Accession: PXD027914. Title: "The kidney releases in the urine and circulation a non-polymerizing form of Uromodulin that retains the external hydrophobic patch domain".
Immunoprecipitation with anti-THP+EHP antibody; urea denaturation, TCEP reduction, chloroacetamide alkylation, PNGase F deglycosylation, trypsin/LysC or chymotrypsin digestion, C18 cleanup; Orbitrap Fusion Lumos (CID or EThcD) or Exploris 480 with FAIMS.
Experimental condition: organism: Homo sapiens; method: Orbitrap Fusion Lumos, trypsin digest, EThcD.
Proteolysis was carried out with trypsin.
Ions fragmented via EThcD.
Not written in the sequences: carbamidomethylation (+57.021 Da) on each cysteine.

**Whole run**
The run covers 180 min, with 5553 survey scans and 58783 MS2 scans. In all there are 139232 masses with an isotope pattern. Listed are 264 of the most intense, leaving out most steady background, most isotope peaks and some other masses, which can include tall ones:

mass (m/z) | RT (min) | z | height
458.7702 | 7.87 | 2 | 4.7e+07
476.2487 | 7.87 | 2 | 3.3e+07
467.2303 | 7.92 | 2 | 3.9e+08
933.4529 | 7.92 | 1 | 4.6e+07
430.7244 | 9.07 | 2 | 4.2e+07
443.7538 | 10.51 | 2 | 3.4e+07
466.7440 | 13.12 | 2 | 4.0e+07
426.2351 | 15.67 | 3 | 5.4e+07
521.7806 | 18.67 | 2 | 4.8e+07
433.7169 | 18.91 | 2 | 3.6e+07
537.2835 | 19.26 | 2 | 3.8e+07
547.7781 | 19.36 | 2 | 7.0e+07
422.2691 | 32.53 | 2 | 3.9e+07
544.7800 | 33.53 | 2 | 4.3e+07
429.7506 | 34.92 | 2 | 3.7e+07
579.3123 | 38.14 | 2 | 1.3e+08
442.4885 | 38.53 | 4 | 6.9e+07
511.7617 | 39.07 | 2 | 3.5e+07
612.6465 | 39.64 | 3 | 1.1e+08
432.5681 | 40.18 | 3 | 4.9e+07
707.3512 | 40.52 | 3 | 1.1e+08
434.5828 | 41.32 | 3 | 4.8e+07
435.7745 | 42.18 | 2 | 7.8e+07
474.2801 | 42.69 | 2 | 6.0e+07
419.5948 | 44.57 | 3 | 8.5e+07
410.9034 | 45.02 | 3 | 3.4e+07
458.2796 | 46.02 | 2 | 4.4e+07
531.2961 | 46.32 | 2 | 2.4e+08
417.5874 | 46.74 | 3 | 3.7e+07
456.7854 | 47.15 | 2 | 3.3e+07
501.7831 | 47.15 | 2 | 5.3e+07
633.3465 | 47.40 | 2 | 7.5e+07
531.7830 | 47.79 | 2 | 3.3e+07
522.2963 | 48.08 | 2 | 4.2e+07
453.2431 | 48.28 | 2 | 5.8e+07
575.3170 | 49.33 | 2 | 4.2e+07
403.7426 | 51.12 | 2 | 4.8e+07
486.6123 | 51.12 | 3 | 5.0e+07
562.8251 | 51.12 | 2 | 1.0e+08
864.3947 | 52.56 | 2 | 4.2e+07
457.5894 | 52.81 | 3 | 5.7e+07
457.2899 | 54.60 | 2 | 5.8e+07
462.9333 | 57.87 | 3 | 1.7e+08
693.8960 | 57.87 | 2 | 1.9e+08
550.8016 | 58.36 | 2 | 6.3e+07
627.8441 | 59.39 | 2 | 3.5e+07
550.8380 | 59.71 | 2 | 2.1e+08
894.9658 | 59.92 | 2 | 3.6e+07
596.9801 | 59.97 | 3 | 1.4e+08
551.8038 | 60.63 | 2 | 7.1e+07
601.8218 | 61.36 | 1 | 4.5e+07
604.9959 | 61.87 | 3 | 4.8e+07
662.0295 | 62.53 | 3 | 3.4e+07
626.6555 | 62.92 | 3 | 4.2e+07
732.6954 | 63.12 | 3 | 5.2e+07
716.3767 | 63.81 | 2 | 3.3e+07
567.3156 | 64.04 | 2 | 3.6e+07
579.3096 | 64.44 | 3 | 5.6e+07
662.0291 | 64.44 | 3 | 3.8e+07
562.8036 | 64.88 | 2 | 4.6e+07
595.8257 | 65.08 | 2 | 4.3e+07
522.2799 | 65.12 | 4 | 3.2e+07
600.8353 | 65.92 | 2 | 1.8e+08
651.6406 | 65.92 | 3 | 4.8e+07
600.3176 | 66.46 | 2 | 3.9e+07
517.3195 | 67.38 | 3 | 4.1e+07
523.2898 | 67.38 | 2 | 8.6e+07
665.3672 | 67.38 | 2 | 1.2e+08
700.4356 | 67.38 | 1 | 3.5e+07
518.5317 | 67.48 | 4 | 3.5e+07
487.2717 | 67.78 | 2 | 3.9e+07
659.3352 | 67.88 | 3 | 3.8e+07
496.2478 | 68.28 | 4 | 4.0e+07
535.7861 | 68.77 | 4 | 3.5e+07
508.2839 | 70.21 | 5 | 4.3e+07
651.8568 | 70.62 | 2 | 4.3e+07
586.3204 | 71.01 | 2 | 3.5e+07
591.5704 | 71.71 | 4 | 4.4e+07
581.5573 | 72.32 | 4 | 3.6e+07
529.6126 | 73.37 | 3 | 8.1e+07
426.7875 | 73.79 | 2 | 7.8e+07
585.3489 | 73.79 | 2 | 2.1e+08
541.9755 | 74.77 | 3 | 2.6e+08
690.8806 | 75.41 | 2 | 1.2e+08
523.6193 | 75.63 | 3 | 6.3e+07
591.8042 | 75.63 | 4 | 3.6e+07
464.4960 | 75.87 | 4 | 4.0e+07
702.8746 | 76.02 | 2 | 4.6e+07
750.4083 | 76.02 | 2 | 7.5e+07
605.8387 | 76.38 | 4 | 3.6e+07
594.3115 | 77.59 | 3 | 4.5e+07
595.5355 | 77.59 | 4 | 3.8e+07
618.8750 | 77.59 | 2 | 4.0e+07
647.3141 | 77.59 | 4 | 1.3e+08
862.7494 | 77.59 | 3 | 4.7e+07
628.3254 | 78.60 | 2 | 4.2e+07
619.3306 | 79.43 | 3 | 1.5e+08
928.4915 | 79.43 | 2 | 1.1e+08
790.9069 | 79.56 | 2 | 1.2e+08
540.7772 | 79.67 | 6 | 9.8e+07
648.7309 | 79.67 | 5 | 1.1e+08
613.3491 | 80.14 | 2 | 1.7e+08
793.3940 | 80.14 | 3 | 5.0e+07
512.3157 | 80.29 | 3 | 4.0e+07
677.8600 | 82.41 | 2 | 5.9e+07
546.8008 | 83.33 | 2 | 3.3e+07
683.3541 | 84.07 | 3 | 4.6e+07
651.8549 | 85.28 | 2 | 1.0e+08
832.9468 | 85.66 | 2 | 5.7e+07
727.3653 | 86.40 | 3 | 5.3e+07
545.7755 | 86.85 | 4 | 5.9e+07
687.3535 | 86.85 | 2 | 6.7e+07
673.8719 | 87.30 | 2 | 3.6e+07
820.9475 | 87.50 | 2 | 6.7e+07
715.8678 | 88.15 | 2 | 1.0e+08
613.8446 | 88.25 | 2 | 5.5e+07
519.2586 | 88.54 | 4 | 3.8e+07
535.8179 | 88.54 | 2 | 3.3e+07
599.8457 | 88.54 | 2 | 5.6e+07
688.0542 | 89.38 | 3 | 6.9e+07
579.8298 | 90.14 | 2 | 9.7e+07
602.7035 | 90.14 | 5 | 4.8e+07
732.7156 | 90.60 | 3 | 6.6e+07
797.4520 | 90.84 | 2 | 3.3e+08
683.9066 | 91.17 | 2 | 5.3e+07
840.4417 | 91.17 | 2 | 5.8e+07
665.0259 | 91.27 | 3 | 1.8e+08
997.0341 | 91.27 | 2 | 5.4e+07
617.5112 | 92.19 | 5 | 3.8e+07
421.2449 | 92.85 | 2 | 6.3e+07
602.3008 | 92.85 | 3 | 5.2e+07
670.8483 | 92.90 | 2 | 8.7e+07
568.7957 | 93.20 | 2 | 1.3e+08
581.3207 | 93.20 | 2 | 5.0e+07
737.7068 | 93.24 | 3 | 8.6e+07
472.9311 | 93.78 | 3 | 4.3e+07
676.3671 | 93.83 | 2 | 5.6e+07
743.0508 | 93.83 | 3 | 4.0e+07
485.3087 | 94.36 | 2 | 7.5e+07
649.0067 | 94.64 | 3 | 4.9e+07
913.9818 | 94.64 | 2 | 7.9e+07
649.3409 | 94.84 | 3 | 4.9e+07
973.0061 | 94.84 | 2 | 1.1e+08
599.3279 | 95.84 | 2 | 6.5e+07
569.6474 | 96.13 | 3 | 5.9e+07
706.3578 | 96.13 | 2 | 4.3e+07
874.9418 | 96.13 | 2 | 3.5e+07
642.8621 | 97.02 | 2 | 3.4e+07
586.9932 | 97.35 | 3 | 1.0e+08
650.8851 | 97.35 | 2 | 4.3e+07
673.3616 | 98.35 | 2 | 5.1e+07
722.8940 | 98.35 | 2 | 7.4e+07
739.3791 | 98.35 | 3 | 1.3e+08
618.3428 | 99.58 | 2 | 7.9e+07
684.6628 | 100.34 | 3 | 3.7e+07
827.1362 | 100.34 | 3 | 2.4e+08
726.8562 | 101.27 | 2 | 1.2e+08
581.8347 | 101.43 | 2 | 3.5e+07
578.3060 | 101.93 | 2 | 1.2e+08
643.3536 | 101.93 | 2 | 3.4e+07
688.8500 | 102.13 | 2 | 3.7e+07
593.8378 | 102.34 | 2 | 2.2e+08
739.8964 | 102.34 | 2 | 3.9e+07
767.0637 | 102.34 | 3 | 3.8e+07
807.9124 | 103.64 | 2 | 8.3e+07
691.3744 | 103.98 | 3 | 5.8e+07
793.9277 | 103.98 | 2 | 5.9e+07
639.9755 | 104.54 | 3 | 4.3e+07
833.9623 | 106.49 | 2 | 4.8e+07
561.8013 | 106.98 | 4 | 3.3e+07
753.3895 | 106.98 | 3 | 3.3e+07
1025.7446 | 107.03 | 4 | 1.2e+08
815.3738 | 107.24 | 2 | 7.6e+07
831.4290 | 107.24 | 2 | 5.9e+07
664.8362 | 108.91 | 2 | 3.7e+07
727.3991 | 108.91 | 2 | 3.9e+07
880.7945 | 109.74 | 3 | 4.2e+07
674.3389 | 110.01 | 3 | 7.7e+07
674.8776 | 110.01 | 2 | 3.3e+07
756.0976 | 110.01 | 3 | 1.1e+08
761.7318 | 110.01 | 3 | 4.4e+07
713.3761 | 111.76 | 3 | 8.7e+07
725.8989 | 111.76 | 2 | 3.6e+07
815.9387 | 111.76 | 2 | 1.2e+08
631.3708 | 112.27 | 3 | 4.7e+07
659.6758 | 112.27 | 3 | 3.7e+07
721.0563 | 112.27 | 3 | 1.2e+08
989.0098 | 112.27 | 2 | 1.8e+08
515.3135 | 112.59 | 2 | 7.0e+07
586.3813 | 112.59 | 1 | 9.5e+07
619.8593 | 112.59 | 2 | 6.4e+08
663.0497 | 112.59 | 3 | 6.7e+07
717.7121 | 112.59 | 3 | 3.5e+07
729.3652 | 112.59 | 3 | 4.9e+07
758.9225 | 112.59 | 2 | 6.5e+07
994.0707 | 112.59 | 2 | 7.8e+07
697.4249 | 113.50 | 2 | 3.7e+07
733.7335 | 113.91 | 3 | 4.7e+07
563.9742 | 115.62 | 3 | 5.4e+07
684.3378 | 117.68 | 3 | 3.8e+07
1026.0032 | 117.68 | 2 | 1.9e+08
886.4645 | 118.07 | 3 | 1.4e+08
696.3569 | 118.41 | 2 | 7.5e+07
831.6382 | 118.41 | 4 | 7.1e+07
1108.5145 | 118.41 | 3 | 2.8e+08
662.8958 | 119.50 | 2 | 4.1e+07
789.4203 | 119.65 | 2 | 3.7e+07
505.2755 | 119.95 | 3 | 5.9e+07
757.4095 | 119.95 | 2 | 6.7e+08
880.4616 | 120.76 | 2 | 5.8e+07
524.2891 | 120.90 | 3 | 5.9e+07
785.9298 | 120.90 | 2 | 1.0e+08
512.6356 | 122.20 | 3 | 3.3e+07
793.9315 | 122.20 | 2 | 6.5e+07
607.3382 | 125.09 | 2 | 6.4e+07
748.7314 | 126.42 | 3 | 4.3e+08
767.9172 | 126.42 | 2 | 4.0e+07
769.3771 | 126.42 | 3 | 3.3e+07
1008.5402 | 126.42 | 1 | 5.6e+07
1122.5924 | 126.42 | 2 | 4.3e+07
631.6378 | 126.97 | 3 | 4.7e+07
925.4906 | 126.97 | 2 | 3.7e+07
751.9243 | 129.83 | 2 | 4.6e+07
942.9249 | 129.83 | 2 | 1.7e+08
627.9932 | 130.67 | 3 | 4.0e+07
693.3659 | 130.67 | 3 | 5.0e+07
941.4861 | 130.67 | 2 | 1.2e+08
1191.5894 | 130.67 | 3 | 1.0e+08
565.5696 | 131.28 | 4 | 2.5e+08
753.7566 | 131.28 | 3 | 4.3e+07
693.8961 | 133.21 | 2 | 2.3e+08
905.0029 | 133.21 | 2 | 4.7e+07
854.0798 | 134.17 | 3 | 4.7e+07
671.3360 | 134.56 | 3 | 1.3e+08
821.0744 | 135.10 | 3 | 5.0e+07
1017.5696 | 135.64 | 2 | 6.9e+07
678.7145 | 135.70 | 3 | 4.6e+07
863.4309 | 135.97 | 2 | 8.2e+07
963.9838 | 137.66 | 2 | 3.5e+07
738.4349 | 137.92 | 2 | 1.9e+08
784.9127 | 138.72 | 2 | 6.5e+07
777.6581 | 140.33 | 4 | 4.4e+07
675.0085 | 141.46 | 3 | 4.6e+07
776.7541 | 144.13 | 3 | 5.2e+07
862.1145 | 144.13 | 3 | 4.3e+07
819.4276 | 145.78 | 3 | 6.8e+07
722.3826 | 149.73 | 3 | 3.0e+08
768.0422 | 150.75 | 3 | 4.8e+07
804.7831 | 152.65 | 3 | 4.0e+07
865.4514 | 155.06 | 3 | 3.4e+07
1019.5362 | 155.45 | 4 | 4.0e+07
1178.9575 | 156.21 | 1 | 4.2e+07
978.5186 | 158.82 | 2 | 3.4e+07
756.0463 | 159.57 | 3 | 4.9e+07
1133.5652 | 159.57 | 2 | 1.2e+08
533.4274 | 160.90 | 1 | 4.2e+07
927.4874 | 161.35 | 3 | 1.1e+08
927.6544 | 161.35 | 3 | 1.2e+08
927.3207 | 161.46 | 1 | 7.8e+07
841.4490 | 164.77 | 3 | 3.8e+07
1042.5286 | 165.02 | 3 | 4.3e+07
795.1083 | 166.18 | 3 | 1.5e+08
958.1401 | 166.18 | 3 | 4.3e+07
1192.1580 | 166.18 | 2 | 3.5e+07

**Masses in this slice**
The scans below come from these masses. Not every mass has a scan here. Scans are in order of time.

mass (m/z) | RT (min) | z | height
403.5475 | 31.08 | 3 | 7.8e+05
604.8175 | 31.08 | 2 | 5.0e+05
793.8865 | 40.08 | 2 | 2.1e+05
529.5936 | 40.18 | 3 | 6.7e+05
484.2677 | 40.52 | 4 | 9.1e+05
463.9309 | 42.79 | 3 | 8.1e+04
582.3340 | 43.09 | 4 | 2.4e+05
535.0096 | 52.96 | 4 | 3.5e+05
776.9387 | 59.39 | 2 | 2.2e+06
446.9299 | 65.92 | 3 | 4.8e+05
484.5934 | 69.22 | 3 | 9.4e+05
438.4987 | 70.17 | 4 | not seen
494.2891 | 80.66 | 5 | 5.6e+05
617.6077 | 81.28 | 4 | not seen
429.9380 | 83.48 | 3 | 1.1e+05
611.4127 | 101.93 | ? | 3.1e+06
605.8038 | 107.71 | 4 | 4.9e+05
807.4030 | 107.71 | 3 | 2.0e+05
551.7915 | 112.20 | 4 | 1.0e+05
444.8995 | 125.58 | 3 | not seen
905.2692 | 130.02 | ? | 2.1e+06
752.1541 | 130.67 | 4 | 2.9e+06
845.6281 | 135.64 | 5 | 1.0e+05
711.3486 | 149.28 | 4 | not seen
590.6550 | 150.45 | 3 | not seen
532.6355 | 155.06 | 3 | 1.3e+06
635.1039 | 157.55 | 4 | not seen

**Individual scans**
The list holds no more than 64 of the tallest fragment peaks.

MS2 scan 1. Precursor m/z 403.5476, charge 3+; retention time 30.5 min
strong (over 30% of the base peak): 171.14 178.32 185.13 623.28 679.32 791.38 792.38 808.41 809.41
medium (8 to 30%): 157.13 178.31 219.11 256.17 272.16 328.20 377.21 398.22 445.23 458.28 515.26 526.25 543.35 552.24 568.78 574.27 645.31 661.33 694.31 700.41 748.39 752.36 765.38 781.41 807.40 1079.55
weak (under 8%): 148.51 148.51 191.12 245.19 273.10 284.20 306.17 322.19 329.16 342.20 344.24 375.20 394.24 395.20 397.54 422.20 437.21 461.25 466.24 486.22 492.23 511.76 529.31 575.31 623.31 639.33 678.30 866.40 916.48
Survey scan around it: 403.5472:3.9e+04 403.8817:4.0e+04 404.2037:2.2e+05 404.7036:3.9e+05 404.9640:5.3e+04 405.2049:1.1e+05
Peptide call: GLRNELDTYK [90%]
Peak labels: 526.25 [y4]; 639.33 [y5]; 395.20 [z3]; 623.31 [z5]; 752.36 [z6]; 866.40 [z7]; 511.76 [z8 2+]; 342.20 [b6 2+]; 344.24 [c3]; 458.28 [c4]; 700.41 [c6]; 916.48 [c8]; 1079.55 [c9]; 397.54 [prec-H2O 3+]

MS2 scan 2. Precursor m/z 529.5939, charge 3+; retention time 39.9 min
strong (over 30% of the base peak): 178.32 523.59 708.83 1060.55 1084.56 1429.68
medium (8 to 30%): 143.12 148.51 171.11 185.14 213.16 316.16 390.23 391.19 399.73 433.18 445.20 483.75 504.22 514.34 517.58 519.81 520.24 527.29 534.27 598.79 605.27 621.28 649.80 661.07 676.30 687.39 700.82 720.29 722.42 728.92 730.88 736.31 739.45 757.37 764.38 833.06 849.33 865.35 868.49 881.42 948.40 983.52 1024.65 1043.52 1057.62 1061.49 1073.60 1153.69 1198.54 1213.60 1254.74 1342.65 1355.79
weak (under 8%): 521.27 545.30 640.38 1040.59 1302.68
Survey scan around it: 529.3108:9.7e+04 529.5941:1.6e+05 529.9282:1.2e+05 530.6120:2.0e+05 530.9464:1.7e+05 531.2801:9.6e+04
Peptide call: GITTHIVEDTEESR [99%]
Peak labels: 391.19 [y3]; 520.24 [y4]; 621.28 [y5]; 736.31 [y6]; 865.35 [y7]; 433.18 [y7 2+]; 708.83 [y12 2+]; 504.22 [z4]; 605.27 [z5]; 720.29 [z6]; 849.33 [z7]; 948.40 [z8]; 1061.49 [z9]; 1198.54 [z10]; 700.82 [z12 2+]; 757.37 [z13 2+]; 171.11 [b2]; 722.42 [b7]; 483.75 [b9 2+]; 534.27 [b10 2+]; 598.79 [b11 2+]; 390.23 [c4]; 527.29 [c5]; 640.38 [c6]; 739.45 [c7]; 868.49 [c8]; 983.52 [c9]; 1084.56 [c10]; 1213.60 [c11]; 1342.65 [c12]; 1429.68 [c13]; 649.80 [y11-NH3 2+]; 143.12 [a2]; 523.59 [prec-H2O 3+]; 213.16 [int. IV]

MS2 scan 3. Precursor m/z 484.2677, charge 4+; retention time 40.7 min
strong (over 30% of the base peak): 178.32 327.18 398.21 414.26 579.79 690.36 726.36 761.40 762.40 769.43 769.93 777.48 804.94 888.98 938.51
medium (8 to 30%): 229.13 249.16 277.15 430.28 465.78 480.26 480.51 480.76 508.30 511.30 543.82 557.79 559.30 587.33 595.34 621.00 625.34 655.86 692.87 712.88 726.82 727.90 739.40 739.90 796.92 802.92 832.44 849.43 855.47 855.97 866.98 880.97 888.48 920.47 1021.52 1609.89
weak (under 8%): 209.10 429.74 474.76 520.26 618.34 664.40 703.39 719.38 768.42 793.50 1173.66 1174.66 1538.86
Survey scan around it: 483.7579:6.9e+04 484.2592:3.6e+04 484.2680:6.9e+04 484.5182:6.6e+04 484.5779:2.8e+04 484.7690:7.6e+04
Peptide call: HATALNHSATHLLHAALR [99%]
Peak labels: 430.28 [y4]; 793.50 [y7]; 465.78 [y8 2+]; 595.34 [y11 2+]; 414.26 [z4]; 664.40 [z6]; 777.48 [z7]; 508.30 [z9 2+]; 543.82 [z10 2+]; 1173.66 [z11]; 587.33 [z11 2+]; 655.86 [z12 2+]; 712.88 [z13 2+]; 769.43 [z14 2+]; 804.94 [z15 2+]; 855.47 [z16 2+]; 209.10 [b2]; 327.18 [c3]; 398.21 [c4]; 511.30 [c5]; 625.34 [c6]; 762.40 [c7]; 849.43 [c8]; 920.47 [c9]; 1021.52 [c10]; 579.79 [c11 2+]; 692.87 [c13 2+]; 761.40 [c14 2+]; 796.92 [c15 2+]; 832.44 [c16 2+]; 888.98 [c17 2+]; 1174.66 [z11+H]; 1538.86 [z14+H]; 1609.89 [z15+H]; 769.93 [z14 2+ isotope]

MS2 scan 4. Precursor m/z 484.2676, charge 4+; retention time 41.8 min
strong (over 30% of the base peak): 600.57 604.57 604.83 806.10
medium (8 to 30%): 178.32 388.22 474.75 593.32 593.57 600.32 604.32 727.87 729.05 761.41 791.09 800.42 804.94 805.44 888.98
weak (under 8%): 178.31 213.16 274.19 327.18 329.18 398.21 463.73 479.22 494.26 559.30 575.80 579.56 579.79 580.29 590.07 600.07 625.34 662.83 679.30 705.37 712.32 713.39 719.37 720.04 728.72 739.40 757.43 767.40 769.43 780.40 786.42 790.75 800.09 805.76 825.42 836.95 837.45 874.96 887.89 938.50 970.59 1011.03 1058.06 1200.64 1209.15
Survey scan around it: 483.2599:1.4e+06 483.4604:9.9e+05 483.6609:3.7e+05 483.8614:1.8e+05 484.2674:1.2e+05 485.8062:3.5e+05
Same precursor as scan 3. The peaks in common include that scan's c3, c4, c6, c11 2+, c14 2+, c17 2+, z14 2+ and z15 2+.
Peptide call: HATALNHSATHLLHAALR [90%]
Peak labels: 769.43 [z14 2+]; 804.94 [z15 2+]; 327.18 [c3]; 398.21 [c4]; 625.34 [c6]; 579.79 [c11 2+]; 761.41 [c14 2+]; 888.98 [c17 2+]; 580.29 [c11 2+ isotope]; 805.44 [z15 2+ isotope]

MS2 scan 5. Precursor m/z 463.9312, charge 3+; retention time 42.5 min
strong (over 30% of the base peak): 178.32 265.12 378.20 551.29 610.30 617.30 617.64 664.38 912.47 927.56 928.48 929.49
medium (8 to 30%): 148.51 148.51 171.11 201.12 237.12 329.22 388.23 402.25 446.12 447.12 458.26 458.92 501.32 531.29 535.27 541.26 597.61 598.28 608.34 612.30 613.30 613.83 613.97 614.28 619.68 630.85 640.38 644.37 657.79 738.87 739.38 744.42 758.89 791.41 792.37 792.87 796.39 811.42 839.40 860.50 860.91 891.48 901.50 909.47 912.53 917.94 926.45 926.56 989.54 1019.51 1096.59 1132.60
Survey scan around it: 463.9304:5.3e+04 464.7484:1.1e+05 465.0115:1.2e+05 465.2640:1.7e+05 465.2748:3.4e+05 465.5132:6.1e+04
Peptide call: RVEELM[Oxidation]VELKK [99%]
Peak labels: 501.32 [z4]; 860.50 [z7]; 989.54 [z8]; 402.25 [c3]; 531.29 [c4]; 644.37 [c5]; 791.41 [c6]; 1019.51 [c8]; 1132.60 [c9]; 630.85 [c10 2+]; 608.34 [y10-H2O 2+]; 613.83 [b10-NH3 2+]

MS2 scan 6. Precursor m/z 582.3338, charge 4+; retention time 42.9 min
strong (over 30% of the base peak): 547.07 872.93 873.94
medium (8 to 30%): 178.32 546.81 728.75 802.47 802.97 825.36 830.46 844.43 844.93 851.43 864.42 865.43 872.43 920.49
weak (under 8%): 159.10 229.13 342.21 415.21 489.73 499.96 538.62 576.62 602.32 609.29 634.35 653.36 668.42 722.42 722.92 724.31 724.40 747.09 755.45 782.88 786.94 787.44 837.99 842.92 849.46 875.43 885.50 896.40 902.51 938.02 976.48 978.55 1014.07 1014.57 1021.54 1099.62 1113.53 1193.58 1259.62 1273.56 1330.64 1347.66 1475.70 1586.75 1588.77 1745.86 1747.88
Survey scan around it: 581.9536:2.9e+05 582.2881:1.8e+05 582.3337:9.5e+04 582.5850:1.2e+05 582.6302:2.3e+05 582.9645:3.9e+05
Peptide call: unidentified

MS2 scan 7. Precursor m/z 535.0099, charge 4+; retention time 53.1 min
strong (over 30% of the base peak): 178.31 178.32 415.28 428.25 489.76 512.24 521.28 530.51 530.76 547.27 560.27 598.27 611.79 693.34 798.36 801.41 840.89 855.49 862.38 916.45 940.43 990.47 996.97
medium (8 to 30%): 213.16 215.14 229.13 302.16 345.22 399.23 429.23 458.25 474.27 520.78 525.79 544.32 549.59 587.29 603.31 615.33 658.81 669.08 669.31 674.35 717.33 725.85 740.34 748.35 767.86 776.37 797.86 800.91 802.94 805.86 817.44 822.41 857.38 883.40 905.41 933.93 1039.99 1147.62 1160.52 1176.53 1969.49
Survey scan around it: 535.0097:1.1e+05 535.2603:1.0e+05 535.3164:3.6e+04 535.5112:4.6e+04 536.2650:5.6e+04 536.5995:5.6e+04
Peptide call: QLREDYRDEDLTEEGLR [99%]
Peak labels: 345.22 [y3]; 474.27 [y4]; 603.31 [y5]; 302.16 [y5 2+]; 817.44 [y7]; 1176.53 [y10]; 748.35 [y12 2+]; 805.86 [y13 2+]; 458.25 [z4]; 587.29 [z5]; 801.41 [z7]; 916.45 [z8]; 1160.52 [z10]; 658.81 [z11 2+]; 740.34 [z12 2+]; 797.86 [z13 2+]; 862.38 [z14 2+]; 940.43 [z15 2+]; 996.97 [z16 2+]; 717.33 [b11 2+]; 767.86 [b12 2+]; 512.24 [b12 3+]; 598.27 [b14 3+]; 415.28 [c3]; 544.32 [c4]; 822.41 [c6]; 489.76 [c7 2+]; 547.27 [c8 2+]; 611.79 [c9 2+]; 669.31 [c10 2+]; 725.85 [c11 2+]; 776.37 [c12 2+]; 840.89 [c13 2+]; 905.41 [c14 2+]; 933.93 [c15 2+]; 990.47 [c16 2+]; 530.51 [prec-H2O 4+]; 530.76 [prec-NH3 4+]; 215.14 [int. LT]; 399.23 [int. LRE]; 798.36 [z13 2+ isotope]

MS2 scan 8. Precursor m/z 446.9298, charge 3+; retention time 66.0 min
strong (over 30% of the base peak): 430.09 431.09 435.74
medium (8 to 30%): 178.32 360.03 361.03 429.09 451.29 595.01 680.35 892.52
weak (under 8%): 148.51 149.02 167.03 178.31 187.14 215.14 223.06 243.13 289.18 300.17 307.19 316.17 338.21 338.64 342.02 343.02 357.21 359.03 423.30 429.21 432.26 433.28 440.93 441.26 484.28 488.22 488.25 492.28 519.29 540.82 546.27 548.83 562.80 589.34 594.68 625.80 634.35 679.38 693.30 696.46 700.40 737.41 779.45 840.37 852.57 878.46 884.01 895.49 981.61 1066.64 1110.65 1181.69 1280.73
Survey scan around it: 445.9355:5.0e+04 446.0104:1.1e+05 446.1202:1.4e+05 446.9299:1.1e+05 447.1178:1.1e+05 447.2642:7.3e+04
Peptide call: ELLLPLREEAR [99%]
Peak labels: 435.74 [y7 2+]; 492.28 [y8 2+]; 548.83 [y9 2+]; 488.22 [z4]; 484.28 [z8 2+]; 540.82 [z9 2+]; 243.13 [b2]; 696.46 [c6]; 852.57 [c7]; 981.61 [c8]; 1110.65 [c9]; 1181.69 [c10]; 338.21 [b3-H2O]; 451.29 [b4-H2O]; 215.14 [a2]; 440.93 [prec-H2O 3+]; 441.26 [prec-H2O 3+ isotope]

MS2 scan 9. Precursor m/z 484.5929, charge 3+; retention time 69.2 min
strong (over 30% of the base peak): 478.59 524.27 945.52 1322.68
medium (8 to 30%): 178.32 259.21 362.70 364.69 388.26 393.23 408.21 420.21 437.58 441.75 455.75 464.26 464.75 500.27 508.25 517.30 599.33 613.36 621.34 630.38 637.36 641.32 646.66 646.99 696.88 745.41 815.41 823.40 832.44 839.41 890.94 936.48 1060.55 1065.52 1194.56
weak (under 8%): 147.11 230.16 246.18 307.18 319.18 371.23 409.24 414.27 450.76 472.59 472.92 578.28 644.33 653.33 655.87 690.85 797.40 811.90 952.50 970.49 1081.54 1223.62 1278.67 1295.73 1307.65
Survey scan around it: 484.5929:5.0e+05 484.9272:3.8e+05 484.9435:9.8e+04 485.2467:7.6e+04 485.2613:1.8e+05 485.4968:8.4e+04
Peptide call: KLEELDSLDYVK [50%]; KLEEIDSLDYVK [50%]
Peak labels under the best match: 147.11 [y1]; 246.18 [y2]; 409.24 [y3]; 524.27 [y4]; 637.36 [y5]; 319.18 [y5 2+]; 362.70 [y6 2+]; 839.41 [y7]; 420.21 [y7 2+]; 952.50 [y8]; 1081.54 [y9]; 230.16 [z2]; 393.23 [z3]; 508.25 [z4]; 621.34 [z5]; 823.40 [z7]; 936.48 [z8]; 1065.52 [z9]; 1194.56 [z10]; 1307.65 [z11]; 371.23 [b3]; 500.27 [b4]; 613.36 [b5]; 307.18 [b5 2+]; 364.69 [b6 2+]; 815.41 [b7]; 408.21 [b7 2+]; 464.75 [b8 2+]; 653.33 [b11 2+]; 259.21 [c2]; 388.26 [c3]; 517.30 [c4]; 630.38 [c5]; 745.41 [c6]; 832.44 [c7]; 945.52 [c8]; 1060.55 [c9]; 1223.62 [c10]; 1322.68 [c11]; 797.40 [b7-H2O]; 455.75 [b8-H2O 2+]; 644.33 [b11-H2O 2+]; 478.59 [prec-H2O 3+]

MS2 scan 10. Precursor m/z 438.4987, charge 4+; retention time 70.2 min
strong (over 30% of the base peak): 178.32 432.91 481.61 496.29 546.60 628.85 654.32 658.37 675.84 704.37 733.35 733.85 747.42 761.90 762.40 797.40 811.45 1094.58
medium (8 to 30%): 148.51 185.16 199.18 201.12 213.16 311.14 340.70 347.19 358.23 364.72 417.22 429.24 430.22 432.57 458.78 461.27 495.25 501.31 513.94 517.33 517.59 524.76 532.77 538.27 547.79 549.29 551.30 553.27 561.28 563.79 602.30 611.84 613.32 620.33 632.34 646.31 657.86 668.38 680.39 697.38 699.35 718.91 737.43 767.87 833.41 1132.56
Peptide call: VIEHAVADLEKITGQK [99%]
Peak labels: 458.78 [y8 2+]; 551.30 [y15 3+]; 417.22 [z4]; 628.85 [z12 2+]; 697.38 [z13 2+]; 761.90 [z14 2+]; 213.16 [b2]; 496.29 [c4]; 737.43 [c7]; 1094.58 [c10]; 547.79 [c10 2+]; 611.84 [c11 2+]; 668.38 [c12 2+]; 718.91 [c13 2+]; 747.42 [c14 2+]; 811.45 [c15 2+]; 185.16 [a2]; 762.40 [z14 2+ isotope]

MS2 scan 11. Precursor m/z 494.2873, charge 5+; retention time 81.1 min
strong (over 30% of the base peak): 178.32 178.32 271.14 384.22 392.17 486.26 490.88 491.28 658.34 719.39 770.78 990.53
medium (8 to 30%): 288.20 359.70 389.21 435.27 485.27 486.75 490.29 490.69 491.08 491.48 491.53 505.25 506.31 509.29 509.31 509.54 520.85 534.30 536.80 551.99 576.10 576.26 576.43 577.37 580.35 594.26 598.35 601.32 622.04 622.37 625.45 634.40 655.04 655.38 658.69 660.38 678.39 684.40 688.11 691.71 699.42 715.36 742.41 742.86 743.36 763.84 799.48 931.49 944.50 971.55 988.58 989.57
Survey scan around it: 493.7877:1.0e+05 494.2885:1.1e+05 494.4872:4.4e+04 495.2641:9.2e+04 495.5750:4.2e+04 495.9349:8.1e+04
Peptide call: KRPIIIITSNNEKELPDAFLR [99%]
Peak labels: 288.20 [y2]; 435.27 [y3]; 506.31 [y4]; 359.70 [y6 2+]; 490.29 [z4]; 944.50 [z8]; 536.80 [z9 2+]; 601.32 [z10 2+]; 658.34 [z11 2+]; 715.36 [z12 2+]; 678.39 [b18 3+]; 625.45 [c5]; 577.37 [c10 2+]; 634.40 [c11 2+]; 551.99 [c14 3+]; 622.04 [c16 3+]; 660.38 [c17 3+]; 770.78 [c20 3+]; 490.69 [prec-H2O 5+]; 490.88 [prec-NH3 5+]; 491.08 [prec-NH3 5+ isotope]; 491.28 [prec-NH3 5+ 2nd isotope]; 491.48 [prec-NH3 5+ 3rd isotope]; 622.37 [c16 3+ isotope]

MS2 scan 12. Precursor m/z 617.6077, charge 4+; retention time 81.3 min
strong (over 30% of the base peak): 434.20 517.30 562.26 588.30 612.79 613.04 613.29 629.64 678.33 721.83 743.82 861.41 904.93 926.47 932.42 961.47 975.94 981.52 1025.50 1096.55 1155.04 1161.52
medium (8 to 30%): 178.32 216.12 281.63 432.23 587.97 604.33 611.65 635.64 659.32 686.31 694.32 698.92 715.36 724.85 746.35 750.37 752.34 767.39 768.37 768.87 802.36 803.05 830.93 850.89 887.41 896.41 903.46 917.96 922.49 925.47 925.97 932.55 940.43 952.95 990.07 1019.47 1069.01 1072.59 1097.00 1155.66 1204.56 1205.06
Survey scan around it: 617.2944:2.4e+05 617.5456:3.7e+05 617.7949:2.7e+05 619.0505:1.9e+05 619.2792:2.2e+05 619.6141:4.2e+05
Peptide call: KRPIIIITSNNEKELPDAFLR [90%]
Peak labels: 1072.59 [z9]; 715.36 [z12 2+]; 922.49 [z16 2+]; 698.92 [c12 2+]; 932.55 [c16 2+]; 990.07 [c17 2+]; 1155.66 [c20 2+]

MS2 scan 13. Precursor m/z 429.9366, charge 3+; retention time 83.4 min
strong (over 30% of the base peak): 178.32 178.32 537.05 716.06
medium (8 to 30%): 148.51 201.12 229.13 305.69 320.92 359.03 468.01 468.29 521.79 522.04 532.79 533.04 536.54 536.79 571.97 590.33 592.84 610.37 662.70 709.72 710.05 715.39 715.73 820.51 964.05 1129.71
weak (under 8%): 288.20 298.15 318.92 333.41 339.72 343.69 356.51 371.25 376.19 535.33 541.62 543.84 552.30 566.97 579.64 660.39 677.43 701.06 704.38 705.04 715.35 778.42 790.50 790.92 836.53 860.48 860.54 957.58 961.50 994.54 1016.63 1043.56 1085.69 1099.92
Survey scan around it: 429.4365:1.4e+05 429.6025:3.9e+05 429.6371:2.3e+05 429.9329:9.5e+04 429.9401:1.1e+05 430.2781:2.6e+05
Peptide call: none found

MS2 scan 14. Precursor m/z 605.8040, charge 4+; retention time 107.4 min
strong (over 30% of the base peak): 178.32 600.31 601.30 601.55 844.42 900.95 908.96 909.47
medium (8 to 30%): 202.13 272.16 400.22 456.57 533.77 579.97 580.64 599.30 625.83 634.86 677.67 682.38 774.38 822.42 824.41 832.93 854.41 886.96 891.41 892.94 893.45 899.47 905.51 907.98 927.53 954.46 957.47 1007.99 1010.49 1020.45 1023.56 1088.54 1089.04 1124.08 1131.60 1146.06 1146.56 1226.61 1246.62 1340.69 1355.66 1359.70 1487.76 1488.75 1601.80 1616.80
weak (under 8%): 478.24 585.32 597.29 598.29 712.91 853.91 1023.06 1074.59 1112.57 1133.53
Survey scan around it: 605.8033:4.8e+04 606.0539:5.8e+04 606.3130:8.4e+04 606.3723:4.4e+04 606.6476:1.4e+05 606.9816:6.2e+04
Peptide call: EFITEHLPQNEFFGEALRDK [99%]
Peak labels: 900.95 [y15 2+]; 677.67 [y17 3+]; 533.77 [z9 2+]; 598.29 [z10 2+]; 824.41 [z14 2+]; 892.94 [z15 2+]; 957.47 [z16 2+]; 1007.99 [z17 2+]; 774.38 [c6]; 1112.57 [c9]; 1226.61 [c10]; 1355.66 [c11]; 853.91 [c14 2+]; 1010.49 [c17 2+]; 1088.54 [c18 2+]; 597.29 [y10-H2O 2+]; 601.30 [prec-H2O 4+]; 601.55 [prec-NH3 4+]; 854.41 [c14 2+ isotope]; 893.45 [z15 2+ isotope]; 1089.04 [c18 2+ isotope]

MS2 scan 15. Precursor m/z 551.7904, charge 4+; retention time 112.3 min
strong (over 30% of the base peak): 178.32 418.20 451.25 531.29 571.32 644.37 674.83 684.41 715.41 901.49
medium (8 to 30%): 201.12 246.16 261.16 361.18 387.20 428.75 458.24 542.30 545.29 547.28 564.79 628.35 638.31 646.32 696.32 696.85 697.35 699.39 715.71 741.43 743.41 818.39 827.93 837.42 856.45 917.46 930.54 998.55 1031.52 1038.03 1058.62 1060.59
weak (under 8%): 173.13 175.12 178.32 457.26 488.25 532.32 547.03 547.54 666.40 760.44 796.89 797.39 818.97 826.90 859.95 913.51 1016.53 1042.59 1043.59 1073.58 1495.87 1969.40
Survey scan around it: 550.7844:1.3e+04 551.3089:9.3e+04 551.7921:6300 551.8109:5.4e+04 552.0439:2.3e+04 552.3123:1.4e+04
Peptide call: KSIWLDLGYIDYHPDQIK [90%]
Peak labels: 564.79 [y9 2+]; 646.32 [y10 2+]; 674.83 [y11 2+]; 638.31 [z10 2+]; 837.42 [z14 2+]; 743.41 [b6]; 428.75 [b7 2+]; 913.51 [b8]; 457.26 [b8 2+]; 532.32 [c4]; 760.44 [c6]; 930.54 [c8]; 859.95 [c14 2+]; 917.46 [c15 2+]; 1038.03 [c17 2+]; 715.41 [a6]; 547.54 [prec-NH3 4+]

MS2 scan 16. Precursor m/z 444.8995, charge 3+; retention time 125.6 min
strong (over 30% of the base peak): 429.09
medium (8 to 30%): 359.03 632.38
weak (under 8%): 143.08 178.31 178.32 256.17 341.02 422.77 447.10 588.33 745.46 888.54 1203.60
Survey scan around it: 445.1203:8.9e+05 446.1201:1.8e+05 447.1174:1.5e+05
Peptide call: NDLASLMEALQK [60%]
Peak labels: 588.33 [y5]; 1203.60 [c11]

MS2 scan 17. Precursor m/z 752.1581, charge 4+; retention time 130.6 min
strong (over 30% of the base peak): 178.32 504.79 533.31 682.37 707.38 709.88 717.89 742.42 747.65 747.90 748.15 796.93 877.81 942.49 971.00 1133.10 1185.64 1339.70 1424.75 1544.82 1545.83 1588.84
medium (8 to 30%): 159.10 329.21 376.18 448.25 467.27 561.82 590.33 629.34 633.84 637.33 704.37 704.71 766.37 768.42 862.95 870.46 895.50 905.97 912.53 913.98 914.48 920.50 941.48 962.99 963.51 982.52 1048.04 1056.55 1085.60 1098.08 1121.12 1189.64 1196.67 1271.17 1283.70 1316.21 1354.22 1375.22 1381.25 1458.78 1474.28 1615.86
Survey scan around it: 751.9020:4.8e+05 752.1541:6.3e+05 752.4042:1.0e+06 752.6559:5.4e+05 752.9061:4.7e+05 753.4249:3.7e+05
Peptide call: TEQRPIAVLGGGSFGTAVANLLAENGHAVR [90%]
Peak labels: 682.37 [y13 2+]; 717.89 [y14 2+]; 768.42 [y15 2+]; 796.93 [y16 2+]; 870.46 [y17 2+]; 913.98 [y18 2+]; 942.49 [y19 2+]; 971.00 [y20 2+]; 704.37 [y22 3+]; 159.10 [z1]; 329.21 [z3]; 637.33 [z6]; 766.37 [z7]; 709.88 [z14 2+]; 905.97 [z18 2+]; 962.99 [z20 2+]; 1048.04 [z22 2+]; 1133.10 [z24 2+]; 1189.64 [z25 2+]; 1316.21 [z27 2+]; 877.81 [z27 3+]; 920.50 [z28 3+]; 963.51 [z29 3+]; 895.50 [b8]; 448.25 [b8 2+]; 504.79 [b9 2+]; 533.31 [b10 2+]; 561.82 [b11 2+]; 590.33 [b12 2+]; 633.84 [b13 2+]; 707.38 [b14 2+]; 376.18 [c3]; 629.34 [c5]; 742.42 [c6]; 912.53 [c8]; 1196.67 [c12]; 1283.70 [c13]; 1588.84 [c16]; 1085.60 [c22 2+]; 1121.12 [c23 2+]; 1185.64 [c24 2+]; 1271.17 [c26 2+]; 1339.70 [c27 2+]; 1375.22 [c28 2+]; 1424.75 [c29 2+]; 467.27 [z4+H]; 862.95 [b18-NH3 2+]; 747.65 [prec-H2O 4+]; 747.90 [prec-NH3 4+]; 704.71 [y22 3+ isotope]; 748.15 [prec-NH3 4+ isotope]; 914.48 [y18 2+ isotope]

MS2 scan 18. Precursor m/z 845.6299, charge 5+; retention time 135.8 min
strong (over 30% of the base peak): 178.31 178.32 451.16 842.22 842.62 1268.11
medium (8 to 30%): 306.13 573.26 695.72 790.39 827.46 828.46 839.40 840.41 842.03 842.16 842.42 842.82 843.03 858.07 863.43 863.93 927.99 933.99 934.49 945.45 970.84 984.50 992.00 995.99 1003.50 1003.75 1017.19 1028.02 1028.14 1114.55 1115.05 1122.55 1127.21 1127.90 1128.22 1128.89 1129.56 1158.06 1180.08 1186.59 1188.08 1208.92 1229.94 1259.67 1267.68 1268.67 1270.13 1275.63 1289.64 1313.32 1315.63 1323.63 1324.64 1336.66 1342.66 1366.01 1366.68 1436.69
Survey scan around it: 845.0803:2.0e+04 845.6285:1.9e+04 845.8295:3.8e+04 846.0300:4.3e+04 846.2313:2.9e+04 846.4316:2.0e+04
Peptide call: TIAGEIGSSTM[Oxidation]PHKVNPIDFENSEGNLGIANALFQHLASK [60%]
Peak labels: 827.46 [y16 2+]; 1188.08 [y22 2+]; 984.50 [z19 2+]; 1122.55 [z21 2+]; 1180.08 [z22 2+]; 970.84 [z27 3+]; 934.49 [c10]; 1315.63 [c13]; 933.99 [c18 2+]; 1129.56 [c21 2+]; 1186.59 [c22 2+]; 1436.69 [c27 2+]; 1336.66 [c38 3+]; 842.03 [prec-H2O 5+]; 842.22 [prec-NH3 5+]; 842.42 [prec-NH3 5+ isotope]; 842.62 [prec-NH3 5+ 2nd isotope]; 842.82 [prec-NH3 5+ 3rd isotope]

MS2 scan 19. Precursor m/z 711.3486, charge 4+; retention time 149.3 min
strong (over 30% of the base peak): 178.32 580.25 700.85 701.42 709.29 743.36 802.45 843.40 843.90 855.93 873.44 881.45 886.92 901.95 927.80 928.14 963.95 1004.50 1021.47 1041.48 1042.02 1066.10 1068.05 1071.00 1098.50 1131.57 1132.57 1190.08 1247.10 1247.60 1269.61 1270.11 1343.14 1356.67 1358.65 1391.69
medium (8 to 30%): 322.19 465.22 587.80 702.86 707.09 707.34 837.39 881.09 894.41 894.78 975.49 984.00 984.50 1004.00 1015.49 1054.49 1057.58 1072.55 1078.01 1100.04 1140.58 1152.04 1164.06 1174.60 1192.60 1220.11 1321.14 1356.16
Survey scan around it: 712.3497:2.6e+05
Peptide call: WFNDEKGFGFITPESGPDLFVHFR [99%]
Peak labels: 322.19 [y2]; 1174.60 [y10]; 587.80 [y10 2+]; 700.85 [y12 2+]; 881.45 [y15 2+]; 1140.58 [y20 2+]; 802.45 [z6]; 743.36 [z13 2+]; 873.44 [z15 2+]; 901.95 [z16 2+]; 975.49 [z17 2+]; 1004.00 [z18 2+]; 1068.05 [z19 2+]; 1132.57 [z20 2+]; 1190.08 [z21 2+]; 1247.10 [z22 2+]; 465.22 [c3]; 580.25 [c4]; 709.29 [c5]; 837.39 [c6]; 894.41 [c7]; 1041.48 [c8]; 1098.50 [c9]; 1358.65 [c11]; 843.40 [c14 2+]; 886.92 [c15 2+]; 963.95 [c17 2+]; 1021.47 [c18 2+]; 1078.01 [c19 2+]; 1269.61 [c22 2+]; 1343.14 [c23 2+]; 1131.57 [y20-H2O 2+]; 1072.55 [z9+H]; 707.09 [prec-NH3 4+]; 707.34 [prec-NH3 4+ isotope]; 843.90 [c14 2+ isotope]; 1004.50 [z18 2+ isotope]; 1270.11 [c22 2+ isotope]

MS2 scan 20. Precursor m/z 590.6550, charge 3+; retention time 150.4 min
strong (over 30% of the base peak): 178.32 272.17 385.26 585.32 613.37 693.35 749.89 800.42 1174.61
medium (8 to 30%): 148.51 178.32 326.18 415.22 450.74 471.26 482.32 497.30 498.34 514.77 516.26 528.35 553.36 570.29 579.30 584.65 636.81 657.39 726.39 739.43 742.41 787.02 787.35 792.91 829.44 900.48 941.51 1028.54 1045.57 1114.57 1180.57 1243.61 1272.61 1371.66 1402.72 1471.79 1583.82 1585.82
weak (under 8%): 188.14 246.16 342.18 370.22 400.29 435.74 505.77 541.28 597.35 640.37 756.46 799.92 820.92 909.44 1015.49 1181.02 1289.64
Peptide call: LGLVQEVMASEDLLPR [99%]
Peak labels: 272.17 [y2]; 385.26 [y3]; 498.34 [y4]; 613.37 [y5]; 742.41 [y6]; 829.44 [y7]; 415.22 [y7 2+]; 900.48 [y8]; 450.74 [y8 2+]; 516.26 [y9 2+]; 800.42 [y14 2+]; 482.32 [z4]; 597.35 [z5]; 726.39 [z6]; 1015.49 [z9]; 1114.57 [z10]; 1243.61 [z11]; 1371.66 [z12]; 1583.82 [z14]; 820.92 [z15 2+]; 640.37 [b6]; 739.43 [b7]; 941.51 [b9]; 1028.54 [b10]; 1272.61 [b12]; 188.14 [c2]; 400.29 [c4]; 528.35 [c5]; 657.39 [c6]; 756.46 [c7]; 1045.57 [c10]; 1174.61 [c11]; 1289.64 [c12]; 1402.72 [c13]; 584.65 [prec-H2O 3+]

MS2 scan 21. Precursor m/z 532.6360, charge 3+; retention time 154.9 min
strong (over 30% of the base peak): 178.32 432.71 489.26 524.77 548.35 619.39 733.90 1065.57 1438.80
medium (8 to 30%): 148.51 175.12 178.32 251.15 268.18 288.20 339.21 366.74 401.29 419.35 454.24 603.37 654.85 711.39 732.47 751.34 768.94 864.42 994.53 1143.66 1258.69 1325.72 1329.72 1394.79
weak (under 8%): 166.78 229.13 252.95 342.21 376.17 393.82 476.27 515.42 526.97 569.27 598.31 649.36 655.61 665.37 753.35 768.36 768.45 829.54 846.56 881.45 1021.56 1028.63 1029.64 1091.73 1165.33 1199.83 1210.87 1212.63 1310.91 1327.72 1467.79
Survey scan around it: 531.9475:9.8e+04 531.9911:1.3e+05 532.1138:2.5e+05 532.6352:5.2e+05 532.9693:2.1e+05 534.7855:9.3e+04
Peptide call: IHADDAAGLLAFLLR [99%]
Peak labels: 175.12 [y1]; 288.20 [y2]; 401.29 [y3]; 548.35 [y4]; 619.39 [y5]; 732.47 [y6]; 366.74 [y6 2+]; 603.37 [z5]; 829.54 [z7]; 1028.63 [z10]; 1143.66 [z11]; 1258.69 [z12]; 1329.72 [z13]; 665.37 [z13 2+]; 733.90 [z14 2+]; 251.15 [b2]; 751.34 [b8]; 376.17 [b8 2+]; 864.42 [b9]; 432.71 [b9 2+]; 489.26 [b10 2+]; 524.77 [b11 2+]; 598.31 [b12 2+]; 654.85 [b13 2+]; 711.39 [b14 2+]; 268.18 [c2]; 339.21 [c3]; 454.24 [c4]; 569.27 [c5]; 768.36 [c8]; 881.45 [c9]; 994.53 [c10]; 1065.57 [c11]; 1212.63 [c12]; 1325.72 [c13]; 1438.80 [c14]; 1029.64 [z10+H]; 1467.79 [z14+H]

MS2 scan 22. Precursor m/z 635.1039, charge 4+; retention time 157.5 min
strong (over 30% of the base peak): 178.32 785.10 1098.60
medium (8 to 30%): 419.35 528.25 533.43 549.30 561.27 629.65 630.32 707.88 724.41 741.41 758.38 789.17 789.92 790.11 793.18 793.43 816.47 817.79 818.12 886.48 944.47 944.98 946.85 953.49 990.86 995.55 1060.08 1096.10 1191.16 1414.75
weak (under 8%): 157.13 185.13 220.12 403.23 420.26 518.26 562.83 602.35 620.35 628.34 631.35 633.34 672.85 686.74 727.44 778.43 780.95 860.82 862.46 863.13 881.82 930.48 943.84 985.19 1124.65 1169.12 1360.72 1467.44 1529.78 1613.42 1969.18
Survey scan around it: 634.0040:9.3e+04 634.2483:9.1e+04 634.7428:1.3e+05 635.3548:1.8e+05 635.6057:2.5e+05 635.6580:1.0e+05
Peptide call: ALFAEQMVAIVSHDLKNPLTAIR [90%]
Peak labels: 785.10 [y21 3+]; 1124.65 [z10]; 562.83 [z10 2+]; 724.41 [z13 2+]; 780.95 [z14 2+]; 816.47 [z15 2+]; 995.55 [z18 2+]; 1060.08 [z19 2+]; 1169.12 [z21 2+]; 185.13 [b2]; 403.23 [b4]; 420.26 [c4]; 549.30 [c5]; 1414.75 [c13]; 707.88 [c13 2+]; 1529.78 [c14]; 1098.60 [c20 2+]; 157.13 [a2]

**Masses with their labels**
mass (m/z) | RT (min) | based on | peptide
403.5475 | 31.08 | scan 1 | GLRNELDTYK
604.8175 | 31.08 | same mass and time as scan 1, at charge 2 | GLRNELDTYK
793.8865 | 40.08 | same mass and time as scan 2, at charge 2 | GITTHIVEDTEESR
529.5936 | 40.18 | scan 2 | GITTHIVEDTEESR
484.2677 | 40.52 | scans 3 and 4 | HATALNHSATHLLHAALR
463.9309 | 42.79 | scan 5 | RVEELM[Oxidation]VELKK
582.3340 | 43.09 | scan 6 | unassigned
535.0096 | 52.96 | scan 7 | QLREDYRDEDLTEEGLR
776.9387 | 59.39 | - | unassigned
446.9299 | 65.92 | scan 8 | ELLLPLREEAR
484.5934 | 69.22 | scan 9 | KLEELDSLDYVK (I or L uncertain)
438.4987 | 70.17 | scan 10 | VIEHAVADLEKITGQK
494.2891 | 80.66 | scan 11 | KRPIIIITSNNEKELPDAFLR
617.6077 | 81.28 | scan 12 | KRPIIIITSNNEKELPDAFLR
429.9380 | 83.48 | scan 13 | unassigned
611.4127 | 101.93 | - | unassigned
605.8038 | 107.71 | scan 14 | EFITEHLPQNEFFGEALRDK
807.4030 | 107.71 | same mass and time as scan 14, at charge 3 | EFITEHLPQNEFFGEALRDK
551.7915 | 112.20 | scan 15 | KSIWLDLGYIDYHPDQIK
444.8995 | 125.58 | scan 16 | NDLASLMEALQK (uncertain)
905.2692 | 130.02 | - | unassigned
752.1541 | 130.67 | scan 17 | TEQRPIAVLGGGSFGTAVANLLAENGHAVR
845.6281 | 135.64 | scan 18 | TIAGEIGSSTM[Oxidation]PHKVNPIDFENSEGNLGIANALFQHLASK (uncertain)
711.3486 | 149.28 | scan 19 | WFNDEKGFGFITPESGPDLFVHFR
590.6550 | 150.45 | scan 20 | LGLVQEVMASEDLLPR
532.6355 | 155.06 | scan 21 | IHADDAAGLLAFLLR
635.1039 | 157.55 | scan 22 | ALFAEQMVAIVSHDLKNPLTAIR